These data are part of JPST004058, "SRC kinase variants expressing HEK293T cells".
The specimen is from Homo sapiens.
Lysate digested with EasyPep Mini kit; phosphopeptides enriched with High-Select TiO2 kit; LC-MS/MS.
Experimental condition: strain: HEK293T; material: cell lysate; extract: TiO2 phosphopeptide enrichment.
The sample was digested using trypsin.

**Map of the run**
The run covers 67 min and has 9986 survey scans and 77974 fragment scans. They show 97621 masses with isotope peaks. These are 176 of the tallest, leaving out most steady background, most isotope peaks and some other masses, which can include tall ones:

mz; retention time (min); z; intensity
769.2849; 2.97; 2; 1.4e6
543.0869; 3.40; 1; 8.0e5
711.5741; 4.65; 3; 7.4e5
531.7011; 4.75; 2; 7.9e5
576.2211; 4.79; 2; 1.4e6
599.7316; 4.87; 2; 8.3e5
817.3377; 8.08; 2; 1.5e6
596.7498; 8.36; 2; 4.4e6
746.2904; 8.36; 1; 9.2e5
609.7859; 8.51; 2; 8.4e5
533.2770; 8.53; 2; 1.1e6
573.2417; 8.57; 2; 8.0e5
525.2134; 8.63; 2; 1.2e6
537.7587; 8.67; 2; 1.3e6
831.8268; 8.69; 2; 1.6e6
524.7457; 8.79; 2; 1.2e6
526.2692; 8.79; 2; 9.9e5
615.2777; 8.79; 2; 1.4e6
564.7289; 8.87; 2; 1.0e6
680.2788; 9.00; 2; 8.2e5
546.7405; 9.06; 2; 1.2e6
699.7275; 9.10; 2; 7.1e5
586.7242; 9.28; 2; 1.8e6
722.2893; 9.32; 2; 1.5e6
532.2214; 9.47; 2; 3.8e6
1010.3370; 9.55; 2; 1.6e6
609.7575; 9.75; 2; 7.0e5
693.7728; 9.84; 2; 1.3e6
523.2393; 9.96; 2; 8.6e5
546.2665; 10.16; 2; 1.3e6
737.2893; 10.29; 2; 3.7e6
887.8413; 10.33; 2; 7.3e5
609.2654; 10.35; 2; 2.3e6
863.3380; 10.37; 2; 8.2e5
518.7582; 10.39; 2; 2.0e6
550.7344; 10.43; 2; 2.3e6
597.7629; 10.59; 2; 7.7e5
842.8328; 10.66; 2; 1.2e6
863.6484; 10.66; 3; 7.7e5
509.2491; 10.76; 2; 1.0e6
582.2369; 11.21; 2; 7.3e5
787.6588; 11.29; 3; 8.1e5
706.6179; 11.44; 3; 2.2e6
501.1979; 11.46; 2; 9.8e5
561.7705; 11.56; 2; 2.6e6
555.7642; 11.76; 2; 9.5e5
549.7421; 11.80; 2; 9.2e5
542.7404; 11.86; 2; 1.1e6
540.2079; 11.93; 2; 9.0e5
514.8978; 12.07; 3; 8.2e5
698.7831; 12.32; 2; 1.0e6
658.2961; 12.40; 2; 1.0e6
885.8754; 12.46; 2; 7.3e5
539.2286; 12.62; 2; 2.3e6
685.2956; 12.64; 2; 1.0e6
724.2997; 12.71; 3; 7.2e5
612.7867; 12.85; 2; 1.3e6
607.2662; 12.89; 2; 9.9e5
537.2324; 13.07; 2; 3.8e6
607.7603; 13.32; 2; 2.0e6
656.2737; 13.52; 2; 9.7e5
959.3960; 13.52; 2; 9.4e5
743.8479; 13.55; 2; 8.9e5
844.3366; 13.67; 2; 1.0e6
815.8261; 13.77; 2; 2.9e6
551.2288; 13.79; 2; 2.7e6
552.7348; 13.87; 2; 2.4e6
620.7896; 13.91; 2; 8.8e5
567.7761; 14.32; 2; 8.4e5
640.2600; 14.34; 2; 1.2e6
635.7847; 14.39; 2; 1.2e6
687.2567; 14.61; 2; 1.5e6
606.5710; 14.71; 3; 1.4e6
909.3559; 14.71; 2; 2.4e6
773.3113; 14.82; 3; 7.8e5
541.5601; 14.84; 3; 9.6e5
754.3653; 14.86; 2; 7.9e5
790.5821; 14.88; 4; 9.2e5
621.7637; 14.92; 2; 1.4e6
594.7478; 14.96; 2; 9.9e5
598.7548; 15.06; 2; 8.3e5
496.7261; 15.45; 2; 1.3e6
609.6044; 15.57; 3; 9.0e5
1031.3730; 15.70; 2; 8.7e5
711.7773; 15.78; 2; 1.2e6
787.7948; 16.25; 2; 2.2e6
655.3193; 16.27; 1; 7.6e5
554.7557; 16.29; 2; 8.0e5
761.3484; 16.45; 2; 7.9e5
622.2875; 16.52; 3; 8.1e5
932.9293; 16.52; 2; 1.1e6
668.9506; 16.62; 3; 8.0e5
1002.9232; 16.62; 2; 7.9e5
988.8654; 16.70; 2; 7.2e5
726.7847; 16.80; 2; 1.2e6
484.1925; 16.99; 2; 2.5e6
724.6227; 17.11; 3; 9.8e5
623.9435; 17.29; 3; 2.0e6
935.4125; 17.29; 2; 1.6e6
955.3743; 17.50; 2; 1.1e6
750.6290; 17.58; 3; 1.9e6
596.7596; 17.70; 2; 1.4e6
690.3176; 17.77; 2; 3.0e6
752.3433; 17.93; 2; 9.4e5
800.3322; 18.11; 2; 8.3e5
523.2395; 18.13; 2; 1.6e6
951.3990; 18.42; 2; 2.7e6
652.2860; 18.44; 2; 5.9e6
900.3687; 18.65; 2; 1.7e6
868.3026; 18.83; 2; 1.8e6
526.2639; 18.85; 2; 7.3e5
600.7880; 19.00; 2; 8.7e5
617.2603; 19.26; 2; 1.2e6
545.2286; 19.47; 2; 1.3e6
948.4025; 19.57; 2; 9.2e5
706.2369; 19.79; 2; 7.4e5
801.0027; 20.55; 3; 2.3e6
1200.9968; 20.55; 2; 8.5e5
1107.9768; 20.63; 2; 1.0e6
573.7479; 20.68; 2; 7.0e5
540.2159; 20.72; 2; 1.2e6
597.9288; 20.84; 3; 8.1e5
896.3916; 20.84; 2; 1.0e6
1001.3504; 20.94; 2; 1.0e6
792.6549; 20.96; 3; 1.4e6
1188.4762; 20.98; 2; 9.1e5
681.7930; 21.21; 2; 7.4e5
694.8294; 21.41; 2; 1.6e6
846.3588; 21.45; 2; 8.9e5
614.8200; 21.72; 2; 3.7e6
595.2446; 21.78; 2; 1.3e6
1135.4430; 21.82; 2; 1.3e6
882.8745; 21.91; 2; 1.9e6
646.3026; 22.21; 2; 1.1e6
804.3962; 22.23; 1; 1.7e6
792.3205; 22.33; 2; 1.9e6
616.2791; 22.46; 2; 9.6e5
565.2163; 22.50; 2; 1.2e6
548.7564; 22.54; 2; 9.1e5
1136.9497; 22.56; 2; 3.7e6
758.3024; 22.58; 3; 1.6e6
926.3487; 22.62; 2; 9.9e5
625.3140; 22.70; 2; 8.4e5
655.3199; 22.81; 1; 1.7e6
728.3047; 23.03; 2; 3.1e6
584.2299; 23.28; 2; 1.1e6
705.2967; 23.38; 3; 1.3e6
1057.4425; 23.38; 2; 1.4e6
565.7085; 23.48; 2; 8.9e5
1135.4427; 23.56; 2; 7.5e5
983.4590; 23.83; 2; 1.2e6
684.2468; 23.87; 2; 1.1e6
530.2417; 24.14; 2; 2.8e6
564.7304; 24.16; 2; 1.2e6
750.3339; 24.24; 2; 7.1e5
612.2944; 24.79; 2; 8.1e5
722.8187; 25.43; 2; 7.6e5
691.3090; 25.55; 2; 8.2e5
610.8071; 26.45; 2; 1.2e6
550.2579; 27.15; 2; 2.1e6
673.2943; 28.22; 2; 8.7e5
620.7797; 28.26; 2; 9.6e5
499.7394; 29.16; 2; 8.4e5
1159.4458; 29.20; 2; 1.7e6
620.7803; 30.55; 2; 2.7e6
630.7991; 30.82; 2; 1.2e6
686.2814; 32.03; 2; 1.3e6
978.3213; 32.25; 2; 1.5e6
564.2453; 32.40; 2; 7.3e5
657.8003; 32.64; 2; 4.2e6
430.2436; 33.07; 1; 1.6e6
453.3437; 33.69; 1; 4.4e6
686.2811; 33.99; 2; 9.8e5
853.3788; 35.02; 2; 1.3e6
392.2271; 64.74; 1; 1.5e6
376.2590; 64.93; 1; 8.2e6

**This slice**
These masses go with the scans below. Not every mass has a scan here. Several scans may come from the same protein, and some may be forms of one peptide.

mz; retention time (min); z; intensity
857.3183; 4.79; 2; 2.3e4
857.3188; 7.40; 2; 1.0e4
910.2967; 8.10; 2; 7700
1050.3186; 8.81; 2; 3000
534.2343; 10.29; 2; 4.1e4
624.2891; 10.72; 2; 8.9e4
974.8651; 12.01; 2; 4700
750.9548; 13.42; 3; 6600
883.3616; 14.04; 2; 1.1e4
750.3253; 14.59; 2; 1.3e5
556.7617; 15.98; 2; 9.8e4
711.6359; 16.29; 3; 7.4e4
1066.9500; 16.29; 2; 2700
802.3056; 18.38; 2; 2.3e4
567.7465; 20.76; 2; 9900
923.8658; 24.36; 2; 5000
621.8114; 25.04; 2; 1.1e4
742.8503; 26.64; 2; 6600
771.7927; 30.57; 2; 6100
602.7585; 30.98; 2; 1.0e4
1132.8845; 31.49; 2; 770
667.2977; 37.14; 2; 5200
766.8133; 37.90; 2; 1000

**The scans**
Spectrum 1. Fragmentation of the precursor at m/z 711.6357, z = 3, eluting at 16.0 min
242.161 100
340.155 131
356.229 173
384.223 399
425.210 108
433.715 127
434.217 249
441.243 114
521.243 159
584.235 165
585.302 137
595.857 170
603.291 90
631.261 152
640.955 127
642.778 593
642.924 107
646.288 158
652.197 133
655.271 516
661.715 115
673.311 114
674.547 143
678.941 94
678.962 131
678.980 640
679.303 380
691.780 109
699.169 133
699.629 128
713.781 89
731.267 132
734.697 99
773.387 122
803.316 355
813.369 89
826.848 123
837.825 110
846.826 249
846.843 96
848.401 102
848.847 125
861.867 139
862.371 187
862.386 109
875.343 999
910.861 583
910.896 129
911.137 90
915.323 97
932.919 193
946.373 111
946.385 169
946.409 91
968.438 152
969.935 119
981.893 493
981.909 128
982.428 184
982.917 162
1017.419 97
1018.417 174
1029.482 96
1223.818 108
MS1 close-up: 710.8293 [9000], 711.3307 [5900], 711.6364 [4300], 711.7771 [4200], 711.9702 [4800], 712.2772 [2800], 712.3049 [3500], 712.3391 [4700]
Proposed sequence: VAAAAGSGPS[Phospho]PPGS[Phospho]PGHDRER
Certainty: 0.99
Not ruled out: none found
Peak labels:
356.229 a5
384.223 b5
425.210 y7-NH3^2
433.715 y7^2
441.243 b6
585.302 b8
642.778 y11^2
678.980 p-H3PO4^3
803.316 y14^2
837.825 y15-H2O^2
846.826 y15^2
848.401 y7-H2O
861.867 y17-H3PO4^2
862.371 y17-H3PO4^2 13C
875.343 y16^2
910.861 y17^2
932.919 y19-H3PO4^2
946.373 y18^2
946.409 b11
968.438 y20-H3PO4^2
981.893 y19^2
1017.419 y20^2

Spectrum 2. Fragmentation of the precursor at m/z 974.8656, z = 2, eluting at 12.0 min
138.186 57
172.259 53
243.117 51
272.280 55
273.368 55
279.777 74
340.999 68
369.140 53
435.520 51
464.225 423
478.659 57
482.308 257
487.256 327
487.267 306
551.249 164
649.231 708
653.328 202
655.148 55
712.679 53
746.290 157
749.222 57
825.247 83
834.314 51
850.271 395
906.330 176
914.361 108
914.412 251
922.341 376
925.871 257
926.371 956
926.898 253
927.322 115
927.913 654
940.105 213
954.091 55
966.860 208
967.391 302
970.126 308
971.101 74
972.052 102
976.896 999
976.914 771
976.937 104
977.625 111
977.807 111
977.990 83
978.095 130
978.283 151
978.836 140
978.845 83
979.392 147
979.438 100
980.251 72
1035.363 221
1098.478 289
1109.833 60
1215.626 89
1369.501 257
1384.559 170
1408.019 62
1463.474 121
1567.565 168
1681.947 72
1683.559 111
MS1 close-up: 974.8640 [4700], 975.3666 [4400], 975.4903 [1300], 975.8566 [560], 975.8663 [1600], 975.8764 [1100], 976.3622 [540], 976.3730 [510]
Proposed sequence: HKSES[Phospho]PC[Carbamidomethyl]ES[Phospho]PYPNEK
Certainty: 0.50
Not ruled out: HKSES[Phospho]PC[Carbamidomethyl]ESPY[Phospho]PNEK [0.30]; HKS[Phospho]ESPC[Carbamidomethyl]ES[Phospho]PYPNEK [0.10]; HKS[Phospho]ESPC[Carbamidomethyl]ESPY[Phospho]PNEK [0.05]
Same sequence; the site is what is uncertain.
Peak labels under the best match:
464.225 b4-H2O
487.256 y4
551.249 b5-H3PO4
649.231 b5
746.290 b6
906.330 b7
914.361 y7
925.871 p-H3PO4^2
1035.363 b8
1369.501 y11-H3PO4
1683.559 y13

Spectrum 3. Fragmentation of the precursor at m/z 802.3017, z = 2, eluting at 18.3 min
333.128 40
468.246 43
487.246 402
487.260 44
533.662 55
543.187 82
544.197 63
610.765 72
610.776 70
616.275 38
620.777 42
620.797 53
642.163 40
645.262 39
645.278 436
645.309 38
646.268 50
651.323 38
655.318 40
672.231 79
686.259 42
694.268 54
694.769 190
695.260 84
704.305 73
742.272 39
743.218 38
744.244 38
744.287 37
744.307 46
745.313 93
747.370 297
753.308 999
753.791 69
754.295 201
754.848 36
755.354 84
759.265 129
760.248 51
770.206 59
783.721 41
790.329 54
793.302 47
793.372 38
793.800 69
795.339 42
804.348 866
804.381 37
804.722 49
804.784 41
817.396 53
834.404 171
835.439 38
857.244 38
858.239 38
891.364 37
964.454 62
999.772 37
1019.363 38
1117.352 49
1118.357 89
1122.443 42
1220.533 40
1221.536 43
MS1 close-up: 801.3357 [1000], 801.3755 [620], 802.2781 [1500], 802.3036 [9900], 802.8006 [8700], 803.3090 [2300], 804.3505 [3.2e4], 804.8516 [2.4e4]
Proposed sequence: SES[Phospho]PC[Carbamidomethyl]ESPYPNEK
Certainty: 0.99
Not ruled out: none found
Peak labels:
487.246 y4
543.187 b5-H3PO4
610.765 y10^2
645.278 y11-H3PO4^2
672.231 b6-H3PO4
694.268 y11^2
747.370 y6
753.308 p-H3PO4^2
759.265 b7-H3PO4
770.206 b6
793.302 p-H2O^2
793.800 p-NH3^2
834.404 y7
857.244 b7
1019.363 b9-H3PO4
1117.352 b9
1220.533 y10
1221.536 y10 13C

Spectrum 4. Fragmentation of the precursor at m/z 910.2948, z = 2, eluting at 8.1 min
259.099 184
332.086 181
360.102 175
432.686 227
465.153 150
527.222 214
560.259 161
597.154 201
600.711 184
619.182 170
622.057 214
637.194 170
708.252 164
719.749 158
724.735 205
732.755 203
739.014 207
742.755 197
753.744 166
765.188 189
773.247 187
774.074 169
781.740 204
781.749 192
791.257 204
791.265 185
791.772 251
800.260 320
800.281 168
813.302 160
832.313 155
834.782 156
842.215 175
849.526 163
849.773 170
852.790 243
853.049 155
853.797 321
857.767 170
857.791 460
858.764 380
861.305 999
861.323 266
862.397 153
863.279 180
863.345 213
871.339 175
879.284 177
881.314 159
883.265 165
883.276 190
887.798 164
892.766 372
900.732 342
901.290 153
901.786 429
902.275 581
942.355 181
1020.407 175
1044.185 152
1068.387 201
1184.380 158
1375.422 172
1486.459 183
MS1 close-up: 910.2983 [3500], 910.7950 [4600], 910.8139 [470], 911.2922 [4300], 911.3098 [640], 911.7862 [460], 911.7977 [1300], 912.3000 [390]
Proposed sequence: EEGEDDRDS[Phospho]ANGEDDS
Certainty: 0.65
Not ruled out: other [0.35]
Peak labels:
360.102 EDD internal
465.153 y4
619.182 y6-NH3
742.755 b13^2
791.257 b14-H2O^2
800.260 b14^2
813.302 b7-H2O
857.767 b15^2
861.305 p-H3PO4^2
901.290 p-H2O^2
901.786 p-NH3^2
1184.380 b10
1375.422 y12
1486.459 y13-H2O

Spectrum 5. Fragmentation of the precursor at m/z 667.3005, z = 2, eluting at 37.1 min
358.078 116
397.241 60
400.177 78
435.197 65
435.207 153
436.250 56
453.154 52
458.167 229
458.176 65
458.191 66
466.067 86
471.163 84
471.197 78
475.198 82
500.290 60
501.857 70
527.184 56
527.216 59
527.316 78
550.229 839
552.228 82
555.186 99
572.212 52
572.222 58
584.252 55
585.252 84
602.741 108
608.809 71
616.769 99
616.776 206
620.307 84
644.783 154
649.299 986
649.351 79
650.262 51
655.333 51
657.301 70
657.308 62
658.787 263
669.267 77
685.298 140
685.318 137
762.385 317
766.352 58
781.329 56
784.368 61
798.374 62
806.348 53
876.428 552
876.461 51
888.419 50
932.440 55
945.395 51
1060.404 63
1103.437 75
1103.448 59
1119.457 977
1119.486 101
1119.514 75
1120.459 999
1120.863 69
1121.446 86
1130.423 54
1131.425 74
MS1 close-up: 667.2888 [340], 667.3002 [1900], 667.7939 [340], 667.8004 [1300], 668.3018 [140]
Proposed sequence: TIY[Phospho]NLVDMER
Certainty: 0.99
Not ruled out: none found
Peak labels:
358.078 Y[Phospho]N internal
435.207 y3
458.167 b3
471.163 IY[Phospho]N internal
550.229 y4
555.186 b4-NH3
572.212 b4
584.252 IY[Phospho]NL internal
616.776 y9^2
649.299 y5
657.301 a5
658.787 p-NH3^2
685.298 b5
762.385 y6
766.352 b6-H2O
784.368 b6
876.428 y7
1119.457 y8
1120.459 y8 13C

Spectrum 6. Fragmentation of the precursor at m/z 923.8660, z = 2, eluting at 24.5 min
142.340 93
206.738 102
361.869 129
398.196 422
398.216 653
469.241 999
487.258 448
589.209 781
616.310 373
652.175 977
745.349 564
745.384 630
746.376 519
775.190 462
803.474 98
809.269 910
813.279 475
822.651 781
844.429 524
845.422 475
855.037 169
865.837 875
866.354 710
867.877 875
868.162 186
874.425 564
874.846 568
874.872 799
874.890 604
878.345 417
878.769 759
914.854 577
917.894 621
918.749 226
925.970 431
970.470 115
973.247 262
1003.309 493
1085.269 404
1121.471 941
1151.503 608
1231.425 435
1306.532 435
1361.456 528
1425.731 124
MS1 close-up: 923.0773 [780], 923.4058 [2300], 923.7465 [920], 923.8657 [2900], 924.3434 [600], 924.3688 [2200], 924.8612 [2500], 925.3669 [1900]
Proposed sequence: VPS[Phospho]S[Phospho]DEEVVEEPQSR
Certainty: 0.90
Not ruled out: none found
Peak labels:
487.258 y4
616.310 y5
745.349 y6
775.190 b6
844.429 y7
874.872 p-H3PO4^2
914.854 p-H2O^2
1003.309 b8
1231.425 b10

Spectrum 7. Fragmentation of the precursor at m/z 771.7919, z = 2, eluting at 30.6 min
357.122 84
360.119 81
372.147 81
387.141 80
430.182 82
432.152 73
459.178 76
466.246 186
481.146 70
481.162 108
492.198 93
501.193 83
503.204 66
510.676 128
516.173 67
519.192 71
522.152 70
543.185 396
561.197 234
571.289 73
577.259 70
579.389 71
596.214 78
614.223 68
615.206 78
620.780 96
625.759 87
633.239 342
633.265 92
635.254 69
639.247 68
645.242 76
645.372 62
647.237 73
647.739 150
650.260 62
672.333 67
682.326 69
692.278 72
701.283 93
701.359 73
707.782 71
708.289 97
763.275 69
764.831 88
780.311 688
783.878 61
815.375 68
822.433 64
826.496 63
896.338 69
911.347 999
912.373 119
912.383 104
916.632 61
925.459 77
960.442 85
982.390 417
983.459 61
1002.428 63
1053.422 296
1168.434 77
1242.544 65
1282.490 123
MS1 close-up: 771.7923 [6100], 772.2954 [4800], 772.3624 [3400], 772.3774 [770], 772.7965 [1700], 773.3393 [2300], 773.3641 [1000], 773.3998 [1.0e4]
Proposed sequence: EMNDAAMFY[Phospho]TNR
Certainty: 0.99
Not ruled out: none found
Peak labels:
357.122 b3-H2O
432.152 MNDA internal
543.185 b5-H2O
561.197 b5
614.223 b6-H2O
615.206 b6-NH3
633.239 y4
763.275 b7
780.311 y5
911.347 y6
982.390 y7
1053.422 y8
1282.490 y10

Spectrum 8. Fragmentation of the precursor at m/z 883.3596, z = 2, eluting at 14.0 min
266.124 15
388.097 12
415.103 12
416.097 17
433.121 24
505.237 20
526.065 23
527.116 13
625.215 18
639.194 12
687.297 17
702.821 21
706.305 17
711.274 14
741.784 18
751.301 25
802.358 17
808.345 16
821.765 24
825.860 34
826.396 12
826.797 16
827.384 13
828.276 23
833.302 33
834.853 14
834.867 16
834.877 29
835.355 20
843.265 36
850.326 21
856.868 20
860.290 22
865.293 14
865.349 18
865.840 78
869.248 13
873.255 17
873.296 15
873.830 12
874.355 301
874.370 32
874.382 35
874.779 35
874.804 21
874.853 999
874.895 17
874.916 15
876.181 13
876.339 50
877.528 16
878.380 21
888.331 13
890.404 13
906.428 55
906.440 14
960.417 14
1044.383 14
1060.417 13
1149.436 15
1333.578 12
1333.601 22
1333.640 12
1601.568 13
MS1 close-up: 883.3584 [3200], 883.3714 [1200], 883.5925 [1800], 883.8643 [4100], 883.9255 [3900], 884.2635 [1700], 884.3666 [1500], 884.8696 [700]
Proposed sequence: QHS[Phospho]PGSADSLSNDSQR
Certainty: 0.90
Not ruled out: none found
Peak labels:
266.124 b2
416.097 b3-NH3
433.121 b3
505.237 y4
706.305 y6
741.784 y14-H2O^2
802.358 y7-NH3
843.265 b8-NH3
860.290 b8
874.355 p-H2O^2
874.853 p-NH3^2
906.428 y8
1060.417 b10
1333.601 y13

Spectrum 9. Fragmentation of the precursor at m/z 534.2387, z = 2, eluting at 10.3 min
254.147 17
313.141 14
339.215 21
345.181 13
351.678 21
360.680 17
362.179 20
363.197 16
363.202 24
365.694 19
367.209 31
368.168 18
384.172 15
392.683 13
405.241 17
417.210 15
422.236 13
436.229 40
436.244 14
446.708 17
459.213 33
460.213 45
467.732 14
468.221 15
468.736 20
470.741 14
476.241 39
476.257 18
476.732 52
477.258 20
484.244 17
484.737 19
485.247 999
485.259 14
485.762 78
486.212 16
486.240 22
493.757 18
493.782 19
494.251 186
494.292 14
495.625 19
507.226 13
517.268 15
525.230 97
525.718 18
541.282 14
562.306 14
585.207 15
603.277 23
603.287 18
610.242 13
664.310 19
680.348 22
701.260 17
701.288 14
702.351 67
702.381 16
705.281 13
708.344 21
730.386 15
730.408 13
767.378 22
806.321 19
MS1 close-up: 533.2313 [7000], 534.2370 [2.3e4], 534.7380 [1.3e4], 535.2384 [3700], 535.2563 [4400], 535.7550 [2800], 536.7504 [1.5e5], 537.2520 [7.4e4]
Proposed sequence: [Gln->pyro-Glu]-QRVS[Phospho]GNTSR
Certainty: 0.98
Not ruled out: none found
Peak labels:
339.215 a3
345.181 y3-H2O
351.678 y7-H3PO4^2
363.197 y3
367.209 b3
436.229 b4-H3PO4
460.213 y4-NH3
485.247 p-H3PO4^2
525.230 p-H2O^2
525.718 p-NH3^2
603.287 y6-H3PO4
701.260 y6
702.351 y7-H3PO4
705.281 b6
708.344 b7-H3PO4
806.321 b7

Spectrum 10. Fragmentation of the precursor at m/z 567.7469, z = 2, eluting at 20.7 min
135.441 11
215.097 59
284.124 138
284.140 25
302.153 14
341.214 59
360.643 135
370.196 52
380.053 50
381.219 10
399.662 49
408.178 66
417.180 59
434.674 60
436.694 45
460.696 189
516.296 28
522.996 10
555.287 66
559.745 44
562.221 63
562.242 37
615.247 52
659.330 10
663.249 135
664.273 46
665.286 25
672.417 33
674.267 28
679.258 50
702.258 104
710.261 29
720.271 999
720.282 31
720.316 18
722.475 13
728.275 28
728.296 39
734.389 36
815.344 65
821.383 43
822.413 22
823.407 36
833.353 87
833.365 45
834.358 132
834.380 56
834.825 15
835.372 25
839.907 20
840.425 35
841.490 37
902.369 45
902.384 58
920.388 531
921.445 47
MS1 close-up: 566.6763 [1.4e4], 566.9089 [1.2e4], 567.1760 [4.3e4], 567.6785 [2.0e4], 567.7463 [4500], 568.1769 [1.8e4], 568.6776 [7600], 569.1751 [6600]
Proposed sequence: DVSLGTY[Phospho]GSR
Certainty: 0.90
Not ruled out: none found
Peak labels:
284.124 b3-H2O
360.643 y6^2
408.178 y7-H2O^2
417.180 y7^2
460.696 y8^2
663.249 y5
702.258 y6-H2O
720.271 y6
815.344 y7-H2O
833.353 y7
902.369 y8-H2O
920.388 y8

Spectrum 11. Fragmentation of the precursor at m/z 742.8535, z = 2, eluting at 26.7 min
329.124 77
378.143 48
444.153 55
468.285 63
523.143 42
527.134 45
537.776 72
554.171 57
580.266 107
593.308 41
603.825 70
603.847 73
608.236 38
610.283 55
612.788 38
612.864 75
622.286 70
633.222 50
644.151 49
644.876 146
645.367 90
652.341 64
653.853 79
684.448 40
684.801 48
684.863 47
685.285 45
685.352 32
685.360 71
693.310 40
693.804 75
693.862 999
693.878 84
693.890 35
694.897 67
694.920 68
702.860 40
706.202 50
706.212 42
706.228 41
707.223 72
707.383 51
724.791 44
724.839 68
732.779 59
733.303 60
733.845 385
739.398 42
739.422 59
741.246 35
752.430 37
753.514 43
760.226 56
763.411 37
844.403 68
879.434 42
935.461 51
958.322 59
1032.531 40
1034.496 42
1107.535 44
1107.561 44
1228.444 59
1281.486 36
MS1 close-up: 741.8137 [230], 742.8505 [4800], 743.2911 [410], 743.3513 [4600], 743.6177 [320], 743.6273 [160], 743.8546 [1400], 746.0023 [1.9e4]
Proposed sequence: T[Phospho]PVSGSLKS[Phospho]PVPR
Certainty: 0.85
Not ruled out: other [0.15]
Peak labels:
378.143 b3
468.285 y4
603.825 y11^2
652.341 y12^2
693.862 p-H3PO4^2
733.845 p-H2O^2
752.430 b8-H3PO4
1107.561 y10

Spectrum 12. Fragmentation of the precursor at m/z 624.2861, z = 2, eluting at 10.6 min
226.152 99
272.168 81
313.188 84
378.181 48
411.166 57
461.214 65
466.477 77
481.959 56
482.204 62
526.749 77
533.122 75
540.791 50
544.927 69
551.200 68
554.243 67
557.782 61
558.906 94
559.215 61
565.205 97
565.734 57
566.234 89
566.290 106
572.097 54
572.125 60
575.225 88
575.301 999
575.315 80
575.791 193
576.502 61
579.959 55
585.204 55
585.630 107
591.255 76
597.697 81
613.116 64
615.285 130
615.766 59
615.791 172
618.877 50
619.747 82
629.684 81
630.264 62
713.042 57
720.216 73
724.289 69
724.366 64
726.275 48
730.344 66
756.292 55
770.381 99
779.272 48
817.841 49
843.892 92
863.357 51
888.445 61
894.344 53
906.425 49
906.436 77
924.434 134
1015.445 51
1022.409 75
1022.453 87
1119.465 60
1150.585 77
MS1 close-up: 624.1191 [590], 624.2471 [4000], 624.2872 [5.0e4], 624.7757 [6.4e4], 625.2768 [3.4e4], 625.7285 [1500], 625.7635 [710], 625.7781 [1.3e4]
Proposed sequence: KPGPSGPSES[Phospho]PK
Certainty: 0.90
Not ruled out: KPGPSGPS[Phospho]ESPK [0.10]
Same sequence; the site is what is uncertain.
Peak labels under the best match:
226.152 b2
313.188 y3-H3PO4
411.166 y3
575.301 p-H3PO4^2
615.285 p-H2O^2
615.766 p-NH3^2
615.791 p-H2O^2 13C
724.289 y6
906.436 b10-H3PO4
924.434 y10-H3PO4
1022.409 y10
1119.465 y11

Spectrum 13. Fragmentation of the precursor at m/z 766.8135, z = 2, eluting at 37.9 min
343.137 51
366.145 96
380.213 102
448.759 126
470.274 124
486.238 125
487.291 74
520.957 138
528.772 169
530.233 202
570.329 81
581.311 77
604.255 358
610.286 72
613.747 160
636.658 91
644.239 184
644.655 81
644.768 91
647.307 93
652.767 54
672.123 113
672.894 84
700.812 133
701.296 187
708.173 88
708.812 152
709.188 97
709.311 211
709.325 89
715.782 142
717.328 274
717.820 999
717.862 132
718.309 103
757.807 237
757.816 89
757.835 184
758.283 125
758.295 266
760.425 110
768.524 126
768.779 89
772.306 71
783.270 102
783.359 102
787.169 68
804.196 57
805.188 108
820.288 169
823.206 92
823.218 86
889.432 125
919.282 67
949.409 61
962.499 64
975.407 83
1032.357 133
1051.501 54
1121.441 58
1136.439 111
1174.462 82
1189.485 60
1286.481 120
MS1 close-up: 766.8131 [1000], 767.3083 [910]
Proposed sequence: SSPSTGSLDS[Phospho]GNESK
Certainty: 0.25
Not ruled out: SSPSTGSLDSGNES[Phospho]K [0.15]; SSPSTGS[Phospho]LDSGNESK [0.10]; other [0.50]
Same sequence; the site is what is uncertain.
Peak labels under the best match:
604.255 b7
717.328 b8
717.820 p-H3PO4^2
718.309 y7-H3PO4
757.807 p-H2O^2
758.295 p-NH3^2
1174.462 y11

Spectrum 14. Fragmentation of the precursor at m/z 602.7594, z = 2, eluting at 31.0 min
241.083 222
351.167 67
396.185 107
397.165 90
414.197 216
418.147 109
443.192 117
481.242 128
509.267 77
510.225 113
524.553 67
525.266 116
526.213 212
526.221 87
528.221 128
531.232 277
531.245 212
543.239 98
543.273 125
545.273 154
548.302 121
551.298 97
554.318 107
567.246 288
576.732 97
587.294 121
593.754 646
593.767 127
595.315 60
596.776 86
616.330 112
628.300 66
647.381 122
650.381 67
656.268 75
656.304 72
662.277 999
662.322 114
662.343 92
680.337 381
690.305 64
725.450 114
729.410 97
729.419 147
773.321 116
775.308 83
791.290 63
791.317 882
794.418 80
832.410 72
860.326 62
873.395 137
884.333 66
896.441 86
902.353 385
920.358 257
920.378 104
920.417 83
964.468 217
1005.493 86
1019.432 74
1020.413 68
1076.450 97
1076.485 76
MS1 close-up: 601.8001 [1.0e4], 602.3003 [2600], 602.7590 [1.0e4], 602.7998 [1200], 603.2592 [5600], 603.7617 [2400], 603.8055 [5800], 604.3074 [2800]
Proposed sequence: QGVEEMLY[Phospho]R
Certainty: 0.99
Not ruled out: none found
Peak labels:
396.185 b4-H2O
397.165 b4-NH3
414.197 b4
418.147 y2
510.225 y7^2
526.213 b5-NH3
531.232 y3
543.239 b5
593.754 p-H2O^2
656.268 b6-H2O
662.277 y4
791.317 y5
902.353 y6-H2O
920.358 y6
1019.432 y7
1076.450 y8

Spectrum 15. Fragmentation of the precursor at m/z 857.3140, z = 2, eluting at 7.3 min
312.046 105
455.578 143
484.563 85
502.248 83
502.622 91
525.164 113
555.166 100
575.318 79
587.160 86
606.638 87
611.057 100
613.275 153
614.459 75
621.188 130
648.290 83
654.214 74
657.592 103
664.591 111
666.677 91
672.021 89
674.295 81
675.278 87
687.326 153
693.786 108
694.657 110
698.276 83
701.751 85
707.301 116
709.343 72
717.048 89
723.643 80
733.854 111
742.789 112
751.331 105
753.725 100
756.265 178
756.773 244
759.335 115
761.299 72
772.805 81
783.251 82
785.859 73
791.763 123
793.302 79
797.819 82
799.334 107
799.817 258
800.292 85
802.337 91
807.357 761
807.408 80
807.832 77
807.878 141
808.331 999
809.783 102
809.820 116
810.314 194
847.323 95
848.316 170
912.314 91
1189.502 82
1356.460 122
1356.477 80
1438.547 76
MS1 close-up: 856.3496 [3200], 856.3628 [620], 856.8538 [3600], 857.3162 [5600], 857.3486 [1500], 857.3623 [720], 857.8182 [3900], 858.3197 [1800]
Proposed sequence: NDKS[Phospho]EEEQSS[Phospho]SSVK
Certainty: 0.25
Not ruled out: NDKS[Phospho]EEEQSSS[Phospho]SVK [0.25]; NDKS[Phospho]EEEQSSSS[Phospho]VK [0.25]; NDKS[Phospho]EEEQS[Phospho]SSSVK [0.20]
Same sequence; the site is what is uncertain.
Peak labels under the best match:
525.164 b4
654.214 b5
693.786 y12-H3PO4^2
742.789 y12^2
783.251 b6
800.292 y13^2
802.337 y7
808.331 p-H3PO4^2
848.316 p-H2O^2
912.314 b7
1356.460 y11

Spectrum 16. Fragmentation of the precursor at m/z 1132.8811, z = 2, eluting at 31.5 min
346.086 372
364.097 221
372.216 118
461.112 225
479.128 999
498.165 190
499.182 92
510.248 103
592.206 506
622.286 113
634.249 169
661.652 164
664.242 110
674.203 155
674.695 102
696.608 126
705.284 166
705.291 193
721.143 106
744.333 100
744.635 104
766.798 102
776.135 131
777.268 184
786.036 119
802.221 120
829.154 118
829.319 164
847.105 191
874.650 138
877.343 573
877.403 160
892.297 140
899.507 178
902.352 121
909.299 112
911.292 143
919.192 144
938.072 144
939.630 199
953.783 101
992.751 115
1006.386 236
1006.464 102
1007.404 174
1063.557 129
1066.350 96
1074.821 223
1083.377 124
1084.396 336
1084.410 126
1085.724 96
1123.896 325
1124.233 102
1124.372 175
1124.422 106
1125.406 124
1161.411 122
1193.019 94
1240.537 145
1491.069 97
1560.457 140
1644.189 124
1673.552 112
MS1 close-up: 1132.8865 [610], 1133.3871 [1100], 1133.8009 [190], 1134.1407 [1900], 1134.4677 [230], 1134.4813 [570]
Proposed sequence: MESEGGADDS[Phospho]AEEGDLLDDDD
Certainty: 0.90
Not ruled out: none found
Peak labels:
346.086 y3-H2O
364.097 y3
461.112 y4-H2O
479.128 y4
592.206 y5
705.291 y6
777.268 b8
877.343 y8
892.297 b9
1006.386 y9
1124.372 p-NH3^2
1161.411 b12-H3PO4
1560.457 b15
1673.552 b16

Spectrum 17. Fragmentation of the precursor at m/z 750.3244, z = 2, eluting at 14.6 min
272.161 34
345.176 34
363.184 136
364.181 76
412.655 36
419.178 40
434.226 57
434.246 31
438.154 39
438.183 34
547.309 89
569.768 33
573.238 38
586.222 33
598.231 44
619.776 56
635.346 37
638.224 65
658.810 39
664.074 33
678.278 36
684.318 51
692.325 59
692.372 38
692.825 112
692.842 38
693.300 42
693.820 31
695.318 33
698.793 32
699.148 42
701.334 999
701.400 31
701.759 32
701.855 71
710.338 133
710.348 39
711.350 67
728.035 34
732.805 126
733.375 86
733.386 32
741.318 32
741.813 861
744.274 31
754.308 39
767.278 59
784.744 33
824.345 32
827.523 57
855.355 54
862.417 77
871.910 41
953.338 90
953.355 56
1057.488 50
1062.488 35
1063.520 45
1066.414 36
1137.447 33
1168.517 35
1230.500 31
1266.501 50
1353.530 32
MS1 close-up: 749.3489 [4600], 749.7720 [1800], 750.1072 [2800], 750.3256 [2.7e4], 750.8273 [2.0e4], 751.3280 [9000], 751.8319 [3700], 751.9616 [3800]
Proposed sequence: NRS[Phospho]AEEGELAESK
Certainty: 0.99
Not ruled out: none found
Peak labels:
345.176 y3-H2O
363.184 y3
412.655 b7^2
434.226 y4
438.154 b3
547.309 y5
638.224 b5
693.300 y12^2
701.334 p-H3PO4^2
733.375 y7
741.318 p-H2O^2
741.813 p-NH3^2
767.278 b6
855.355 b8-H3PO4
862.417 y8
953.338 b8
1062.488 y10
1066.414 b9
1137.447 b10
1168.517 b11-H3PO4
1266.501 b11
1353.530 b12

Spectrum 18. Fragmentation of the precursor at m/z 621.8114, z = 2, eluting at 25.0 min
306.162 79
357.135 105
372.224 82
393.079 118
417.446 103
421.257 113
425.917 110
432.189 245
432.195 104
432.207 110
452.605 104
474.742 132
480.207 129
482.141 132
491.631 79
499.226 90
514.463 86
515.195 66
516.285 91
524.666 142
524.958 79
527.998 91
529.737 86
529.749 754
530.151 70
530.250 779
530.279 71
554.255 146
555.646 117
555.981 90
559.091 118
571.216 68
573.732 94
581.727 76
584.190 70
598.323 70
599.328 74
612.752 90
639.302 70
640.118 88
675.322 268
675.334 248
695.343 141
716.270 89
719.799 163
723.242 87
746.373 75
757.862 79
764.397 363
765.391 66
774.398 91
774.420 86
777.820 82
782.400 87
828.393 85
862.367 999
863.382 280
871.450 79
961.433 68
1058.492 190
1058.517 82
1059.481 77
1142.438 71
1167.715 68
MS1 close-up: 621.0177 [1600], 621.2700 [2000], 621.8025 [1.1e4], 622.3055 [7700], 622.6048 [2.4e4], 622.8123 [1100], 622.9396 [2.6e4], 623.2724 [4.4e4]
Proposed sequence: LAPVPS[Phospho]PEPQK
Certainty: 0.99
Not ruled out: none found
Peak labels:
372.224 y3
516.285 y10-H3PO4^2
529.749 y9^2
530.250 y9^2 13C
598.323 y5
764.397 y7-H3PO4
862.367 y7
961.433 y8
1058.492 y9

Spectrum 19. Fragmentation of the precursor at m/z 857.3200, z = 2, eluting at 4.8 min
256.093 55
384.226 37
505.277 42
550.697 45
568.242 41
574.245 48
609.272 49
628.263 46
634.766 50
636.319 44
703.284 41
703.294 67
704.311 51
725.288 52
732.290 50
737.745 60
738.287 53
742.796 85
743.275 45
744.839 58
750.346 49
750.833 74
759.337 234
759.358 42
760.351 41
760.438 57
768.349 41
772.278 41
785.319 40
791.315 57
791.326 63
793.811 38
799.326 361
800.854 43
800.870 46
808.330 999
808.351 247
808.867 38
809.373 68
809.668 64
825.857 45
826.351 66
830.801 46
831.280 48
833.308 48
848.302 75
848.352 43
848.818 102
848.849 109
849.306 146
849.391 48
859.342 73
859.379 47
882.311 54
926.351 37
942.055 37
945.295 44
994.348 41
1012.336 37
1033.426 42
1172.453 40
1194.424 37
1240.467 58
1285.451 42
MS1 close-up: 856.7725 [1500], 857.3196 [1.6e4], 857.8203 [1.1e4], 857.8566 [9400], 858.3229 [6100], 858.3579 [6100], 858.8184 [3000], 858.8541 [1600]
Proposed sequence: NDKSEEEQS[Phospho]SS[Phospho]SVK
Certainty: 0.15
Not ruled out: NDKSEEEQS[Phospho]SSS[Phospho]VK [0.15]; NDKSEEEQSS[Phospho]SS[Phospho]VK [0.15]; NDKSEEEQSSS[Phospho]S[Phospho]VK [0.15]; other [0.40]
Same sequence; the site is what is uncertain.
Peak labels under the best match:
574.245 b5
703.294 b6
742.796 y12^2
808.330 p-H3PO4^2
848.302 p-H2O^2
848.818 p-NH3^2
882.311 y7

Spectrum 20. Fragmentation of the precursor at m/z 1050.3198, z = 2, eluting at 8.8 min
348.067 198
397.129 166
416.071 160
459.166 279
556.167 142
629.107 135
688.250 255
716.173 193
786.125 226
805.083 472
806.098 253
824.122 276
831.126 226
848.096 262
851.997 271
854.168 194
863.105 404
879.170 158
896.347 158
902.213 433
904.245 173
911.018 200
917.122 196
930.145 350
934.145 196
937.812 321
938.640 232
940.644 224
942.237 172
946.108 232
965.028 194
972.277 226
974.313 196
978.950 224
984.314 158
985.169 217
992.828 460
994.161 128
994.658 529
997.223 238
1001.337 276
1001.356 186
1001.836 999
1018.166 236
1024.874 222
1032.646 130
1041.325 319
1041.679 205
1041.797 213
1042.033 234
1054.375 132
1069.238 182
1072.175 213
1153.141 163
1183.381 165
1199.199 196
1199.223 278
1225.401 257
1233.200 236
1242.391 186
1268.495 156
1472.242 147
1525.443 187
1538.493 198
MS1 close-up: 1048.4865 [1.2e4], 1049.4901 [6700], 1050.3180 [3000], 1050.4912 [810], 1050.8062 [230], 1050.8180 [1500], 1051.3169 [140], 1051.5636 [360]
Proposed sequence: EAEEGEDDRDS[Phospho]ANGEDDS[Phospho]
Certainty: 0.90
Not ruled out: none found
Peak labels:
416.071 y3
459.166 b4
716.173 y6
1001.337 p-H3PO4^2
1041.325 p-H2O^2
1041.797 p-NH3^2
1069.238 y9
1242.391 y11-H3PO4
1538.493 b14-NH3

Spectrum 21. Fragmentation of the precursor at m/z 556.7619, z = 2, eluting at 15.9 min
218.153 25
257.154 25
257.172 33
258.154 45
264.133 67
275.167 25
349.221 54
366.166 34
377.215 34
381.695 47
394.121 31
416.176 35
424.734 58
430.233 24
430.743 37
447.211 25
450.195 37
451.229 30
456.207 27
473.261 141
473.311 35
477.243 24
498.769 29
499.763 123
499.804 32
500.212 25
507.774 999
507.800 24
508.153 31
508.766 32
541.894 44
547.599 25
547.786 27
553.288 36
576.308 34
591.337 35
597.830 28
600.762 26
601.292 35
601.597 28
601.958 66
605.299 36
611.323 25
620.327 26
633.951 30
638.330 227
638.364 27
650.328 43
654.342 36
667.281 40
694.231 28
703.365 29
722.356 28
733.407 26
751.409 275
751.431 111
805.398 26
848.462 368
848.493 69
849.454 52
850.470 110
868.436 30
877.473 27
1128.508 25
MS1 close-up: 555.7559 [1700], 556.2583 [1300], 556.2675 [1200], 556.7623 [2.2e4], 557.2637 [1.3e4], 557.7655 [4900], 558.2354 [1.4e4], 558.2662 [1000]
Proposed sequence: S[Phospho]PPLPEHQK
Certainty: 0.99
Not ruled out: none found
Peak labels:
264.133 b3-H3PO4
377.215 b4-H3PO4
424.734 y7^2
473.261 y8^2
477.243 LPEH internal
507.774 p-H3PO4^2
638.330 y5
751.409 y6
848.462 y7
868.436 b8-H3PO4

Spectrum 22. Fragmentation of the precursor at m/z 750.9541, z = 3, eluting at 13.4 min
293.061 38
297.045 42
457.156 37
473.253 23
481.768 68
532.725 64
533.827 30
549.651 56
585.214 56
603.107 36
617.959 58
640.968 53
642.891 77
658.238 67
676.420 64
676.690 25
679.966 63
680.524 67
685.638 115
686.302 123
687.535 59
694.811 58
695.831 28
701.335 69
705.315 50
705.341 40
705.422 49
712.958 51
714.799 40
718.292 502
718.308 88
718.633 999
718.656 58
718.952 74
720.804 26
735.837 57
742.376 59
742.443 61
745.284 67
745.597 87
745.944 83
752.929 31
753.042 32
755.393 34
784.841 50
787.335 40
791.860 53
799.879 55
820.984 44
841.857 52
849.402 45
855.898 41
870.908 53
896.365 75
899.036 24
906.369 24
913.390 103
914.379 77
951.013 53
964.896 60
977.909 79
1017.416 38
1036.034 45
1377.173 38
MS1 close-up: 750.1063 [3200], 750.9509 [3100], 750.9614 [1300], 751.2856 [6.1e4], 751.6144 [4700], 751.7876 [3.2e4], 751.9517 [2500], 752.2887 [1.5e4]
Proposed sequence: S[Phospho]EEEQS[Phospho]SSS[Phospho]VKKDETNVK
Certainty: 0.30
Not ruled out: S[Phospho]EEEQS[Phospho]SS[Phospho]SVKKDETNVK [0.20]; S[Phospho]EEEQS[Phospho]S[Phospho]SSVKKDETNVK [0.20]; other [0.30]
Same sequence; the site is what is uncertain.
Peak labels under the best match:
297.045 b2
457.156 b4-H3PO4
585.214 b5-H3PO4
701.335 y12^2
705.341 y6
718.292 p-H3PO4^3
718.633 p-H3PO4^3 13C
735.837 y13-H3PO4^2
745.284 p-NH3^3
784.841 y13^2
799.879 y14-H3PO4^2
913.390 y15^2
977.909 y16^2

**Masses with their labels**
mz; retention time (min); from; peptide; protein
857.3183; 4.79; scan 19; NDKSEEEQS[Phospho]SS[Phospho]SVK (only a guess); HNRNPC, if the peptide is right
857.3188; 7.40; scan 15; NDKS[Phospho]EEEQSS[Phospho]SSVK (site uncertain); HNRNPC
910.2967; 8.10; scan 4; EEGEDDRDS[Phospho]ANGEDDS (uncertain); HNRNPC, if the peptide is right
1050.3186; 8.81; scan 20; EAEEGEDDRDS[Phospho]ANGEDDS[Phospho]; HNRNPC
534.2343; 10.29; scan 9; [Gln->pyro-Glu]-QRVS[Phospho]GNTSR; HNRNPC
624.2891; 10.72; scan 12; KPGPSGPSES[Phospho]PK (site uncertain); CHAMP1
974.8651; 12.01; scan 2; HKSES[Phospho]PC[Carbamidomethyl]ES[Phospho]PYPNEK (site uncertain); THOC2
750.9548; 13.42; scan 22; S[Phospho]EEEQS[Phospho]SSS[Phospho]VKKDETNVK (only a guess); HNRNPC, if the peptide is right
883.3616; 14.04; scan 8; QHS[Phospho]PGSADSLSNDSQR; CBFA2T2
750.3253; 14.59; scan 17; NRS[Phospho]AEEGELAESK; TNKS1BP1
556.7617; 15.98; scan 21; S[Phospho]PPLPEHQK; CHAMP1
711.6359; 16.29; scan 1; VAAAAGSGPS[Phospho]PPGS[Phospho]PGHDRER; PI4K2A
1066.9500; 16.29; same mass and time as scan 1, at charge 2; VAAAAGSGPS[Phospho]PPGS[Phospho]PGHDRER; PI4K2A
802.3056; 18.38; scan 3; SES[Phospho]PC[Carbamidomethyl]ESPYPNEK; THOC2
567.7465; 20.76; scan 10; DVSLGTY[Phospho]GSR; TNKS1BP1
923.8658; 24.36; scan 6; VPS[Phospho]S[Phospho]DEEVVEEPQSR; TNKS1BP1
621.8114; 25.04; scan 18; LAPVPS[Phospho]PEPQK; CHAMP1
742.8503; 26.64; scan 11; T[Phospho]PVSGSLKS[Phospho]PVPR; THOC2
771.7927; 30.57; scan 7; EMNDAAMFY[Phospho]TNR; CAP1
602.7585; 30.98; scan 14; QGVEEMLY[Phospho]R; NCAPG2
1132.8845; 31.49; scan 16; MESEGGADDS[Phospho]AEEGDLLDDDD; HNRNPC
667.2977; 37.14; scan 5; TIY[Phospho]NLVDMER; INTS13
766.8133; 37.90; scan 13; SSPSTGSLDS[Phospho]GNESK (only a guess); ACAP2, if the peptide is right

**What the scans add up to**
- Scans 2, 3 and 11: 3 peptides of THO complex subunit 2 (THOC2, Q8NI27). These scans cover residues 1385-1397 and 1512-1526 of its 1593 residues.
- Scans 6, 10 and 17: 3 peptides of 182 kDa tankyrase-1-binding protein (TNKS1BP1, Q9C0C2). These scans cover residues 934-943, 1618-1632 and 1664-1676 of its 1729 residues.
- Scans 9, 15, 16 and 20: 4 peptides of Heterogeneous nuclear ribonucleoproteins C1/C2 (HNRNPC, P07910). These scans cover residues 159-167, 230-243, 251-271 and 289-306 of its 306 residues. Scans 4, 19 and 22 may belong here too.
- Scans 12, 18 and 21: 3 peptides of Chromosome alignment-maintaining phosphoprotein 1 (CHAMP1, Q96JM3). These scans cover residues 108-116, 199-209 and 498-509 of its 812 residues.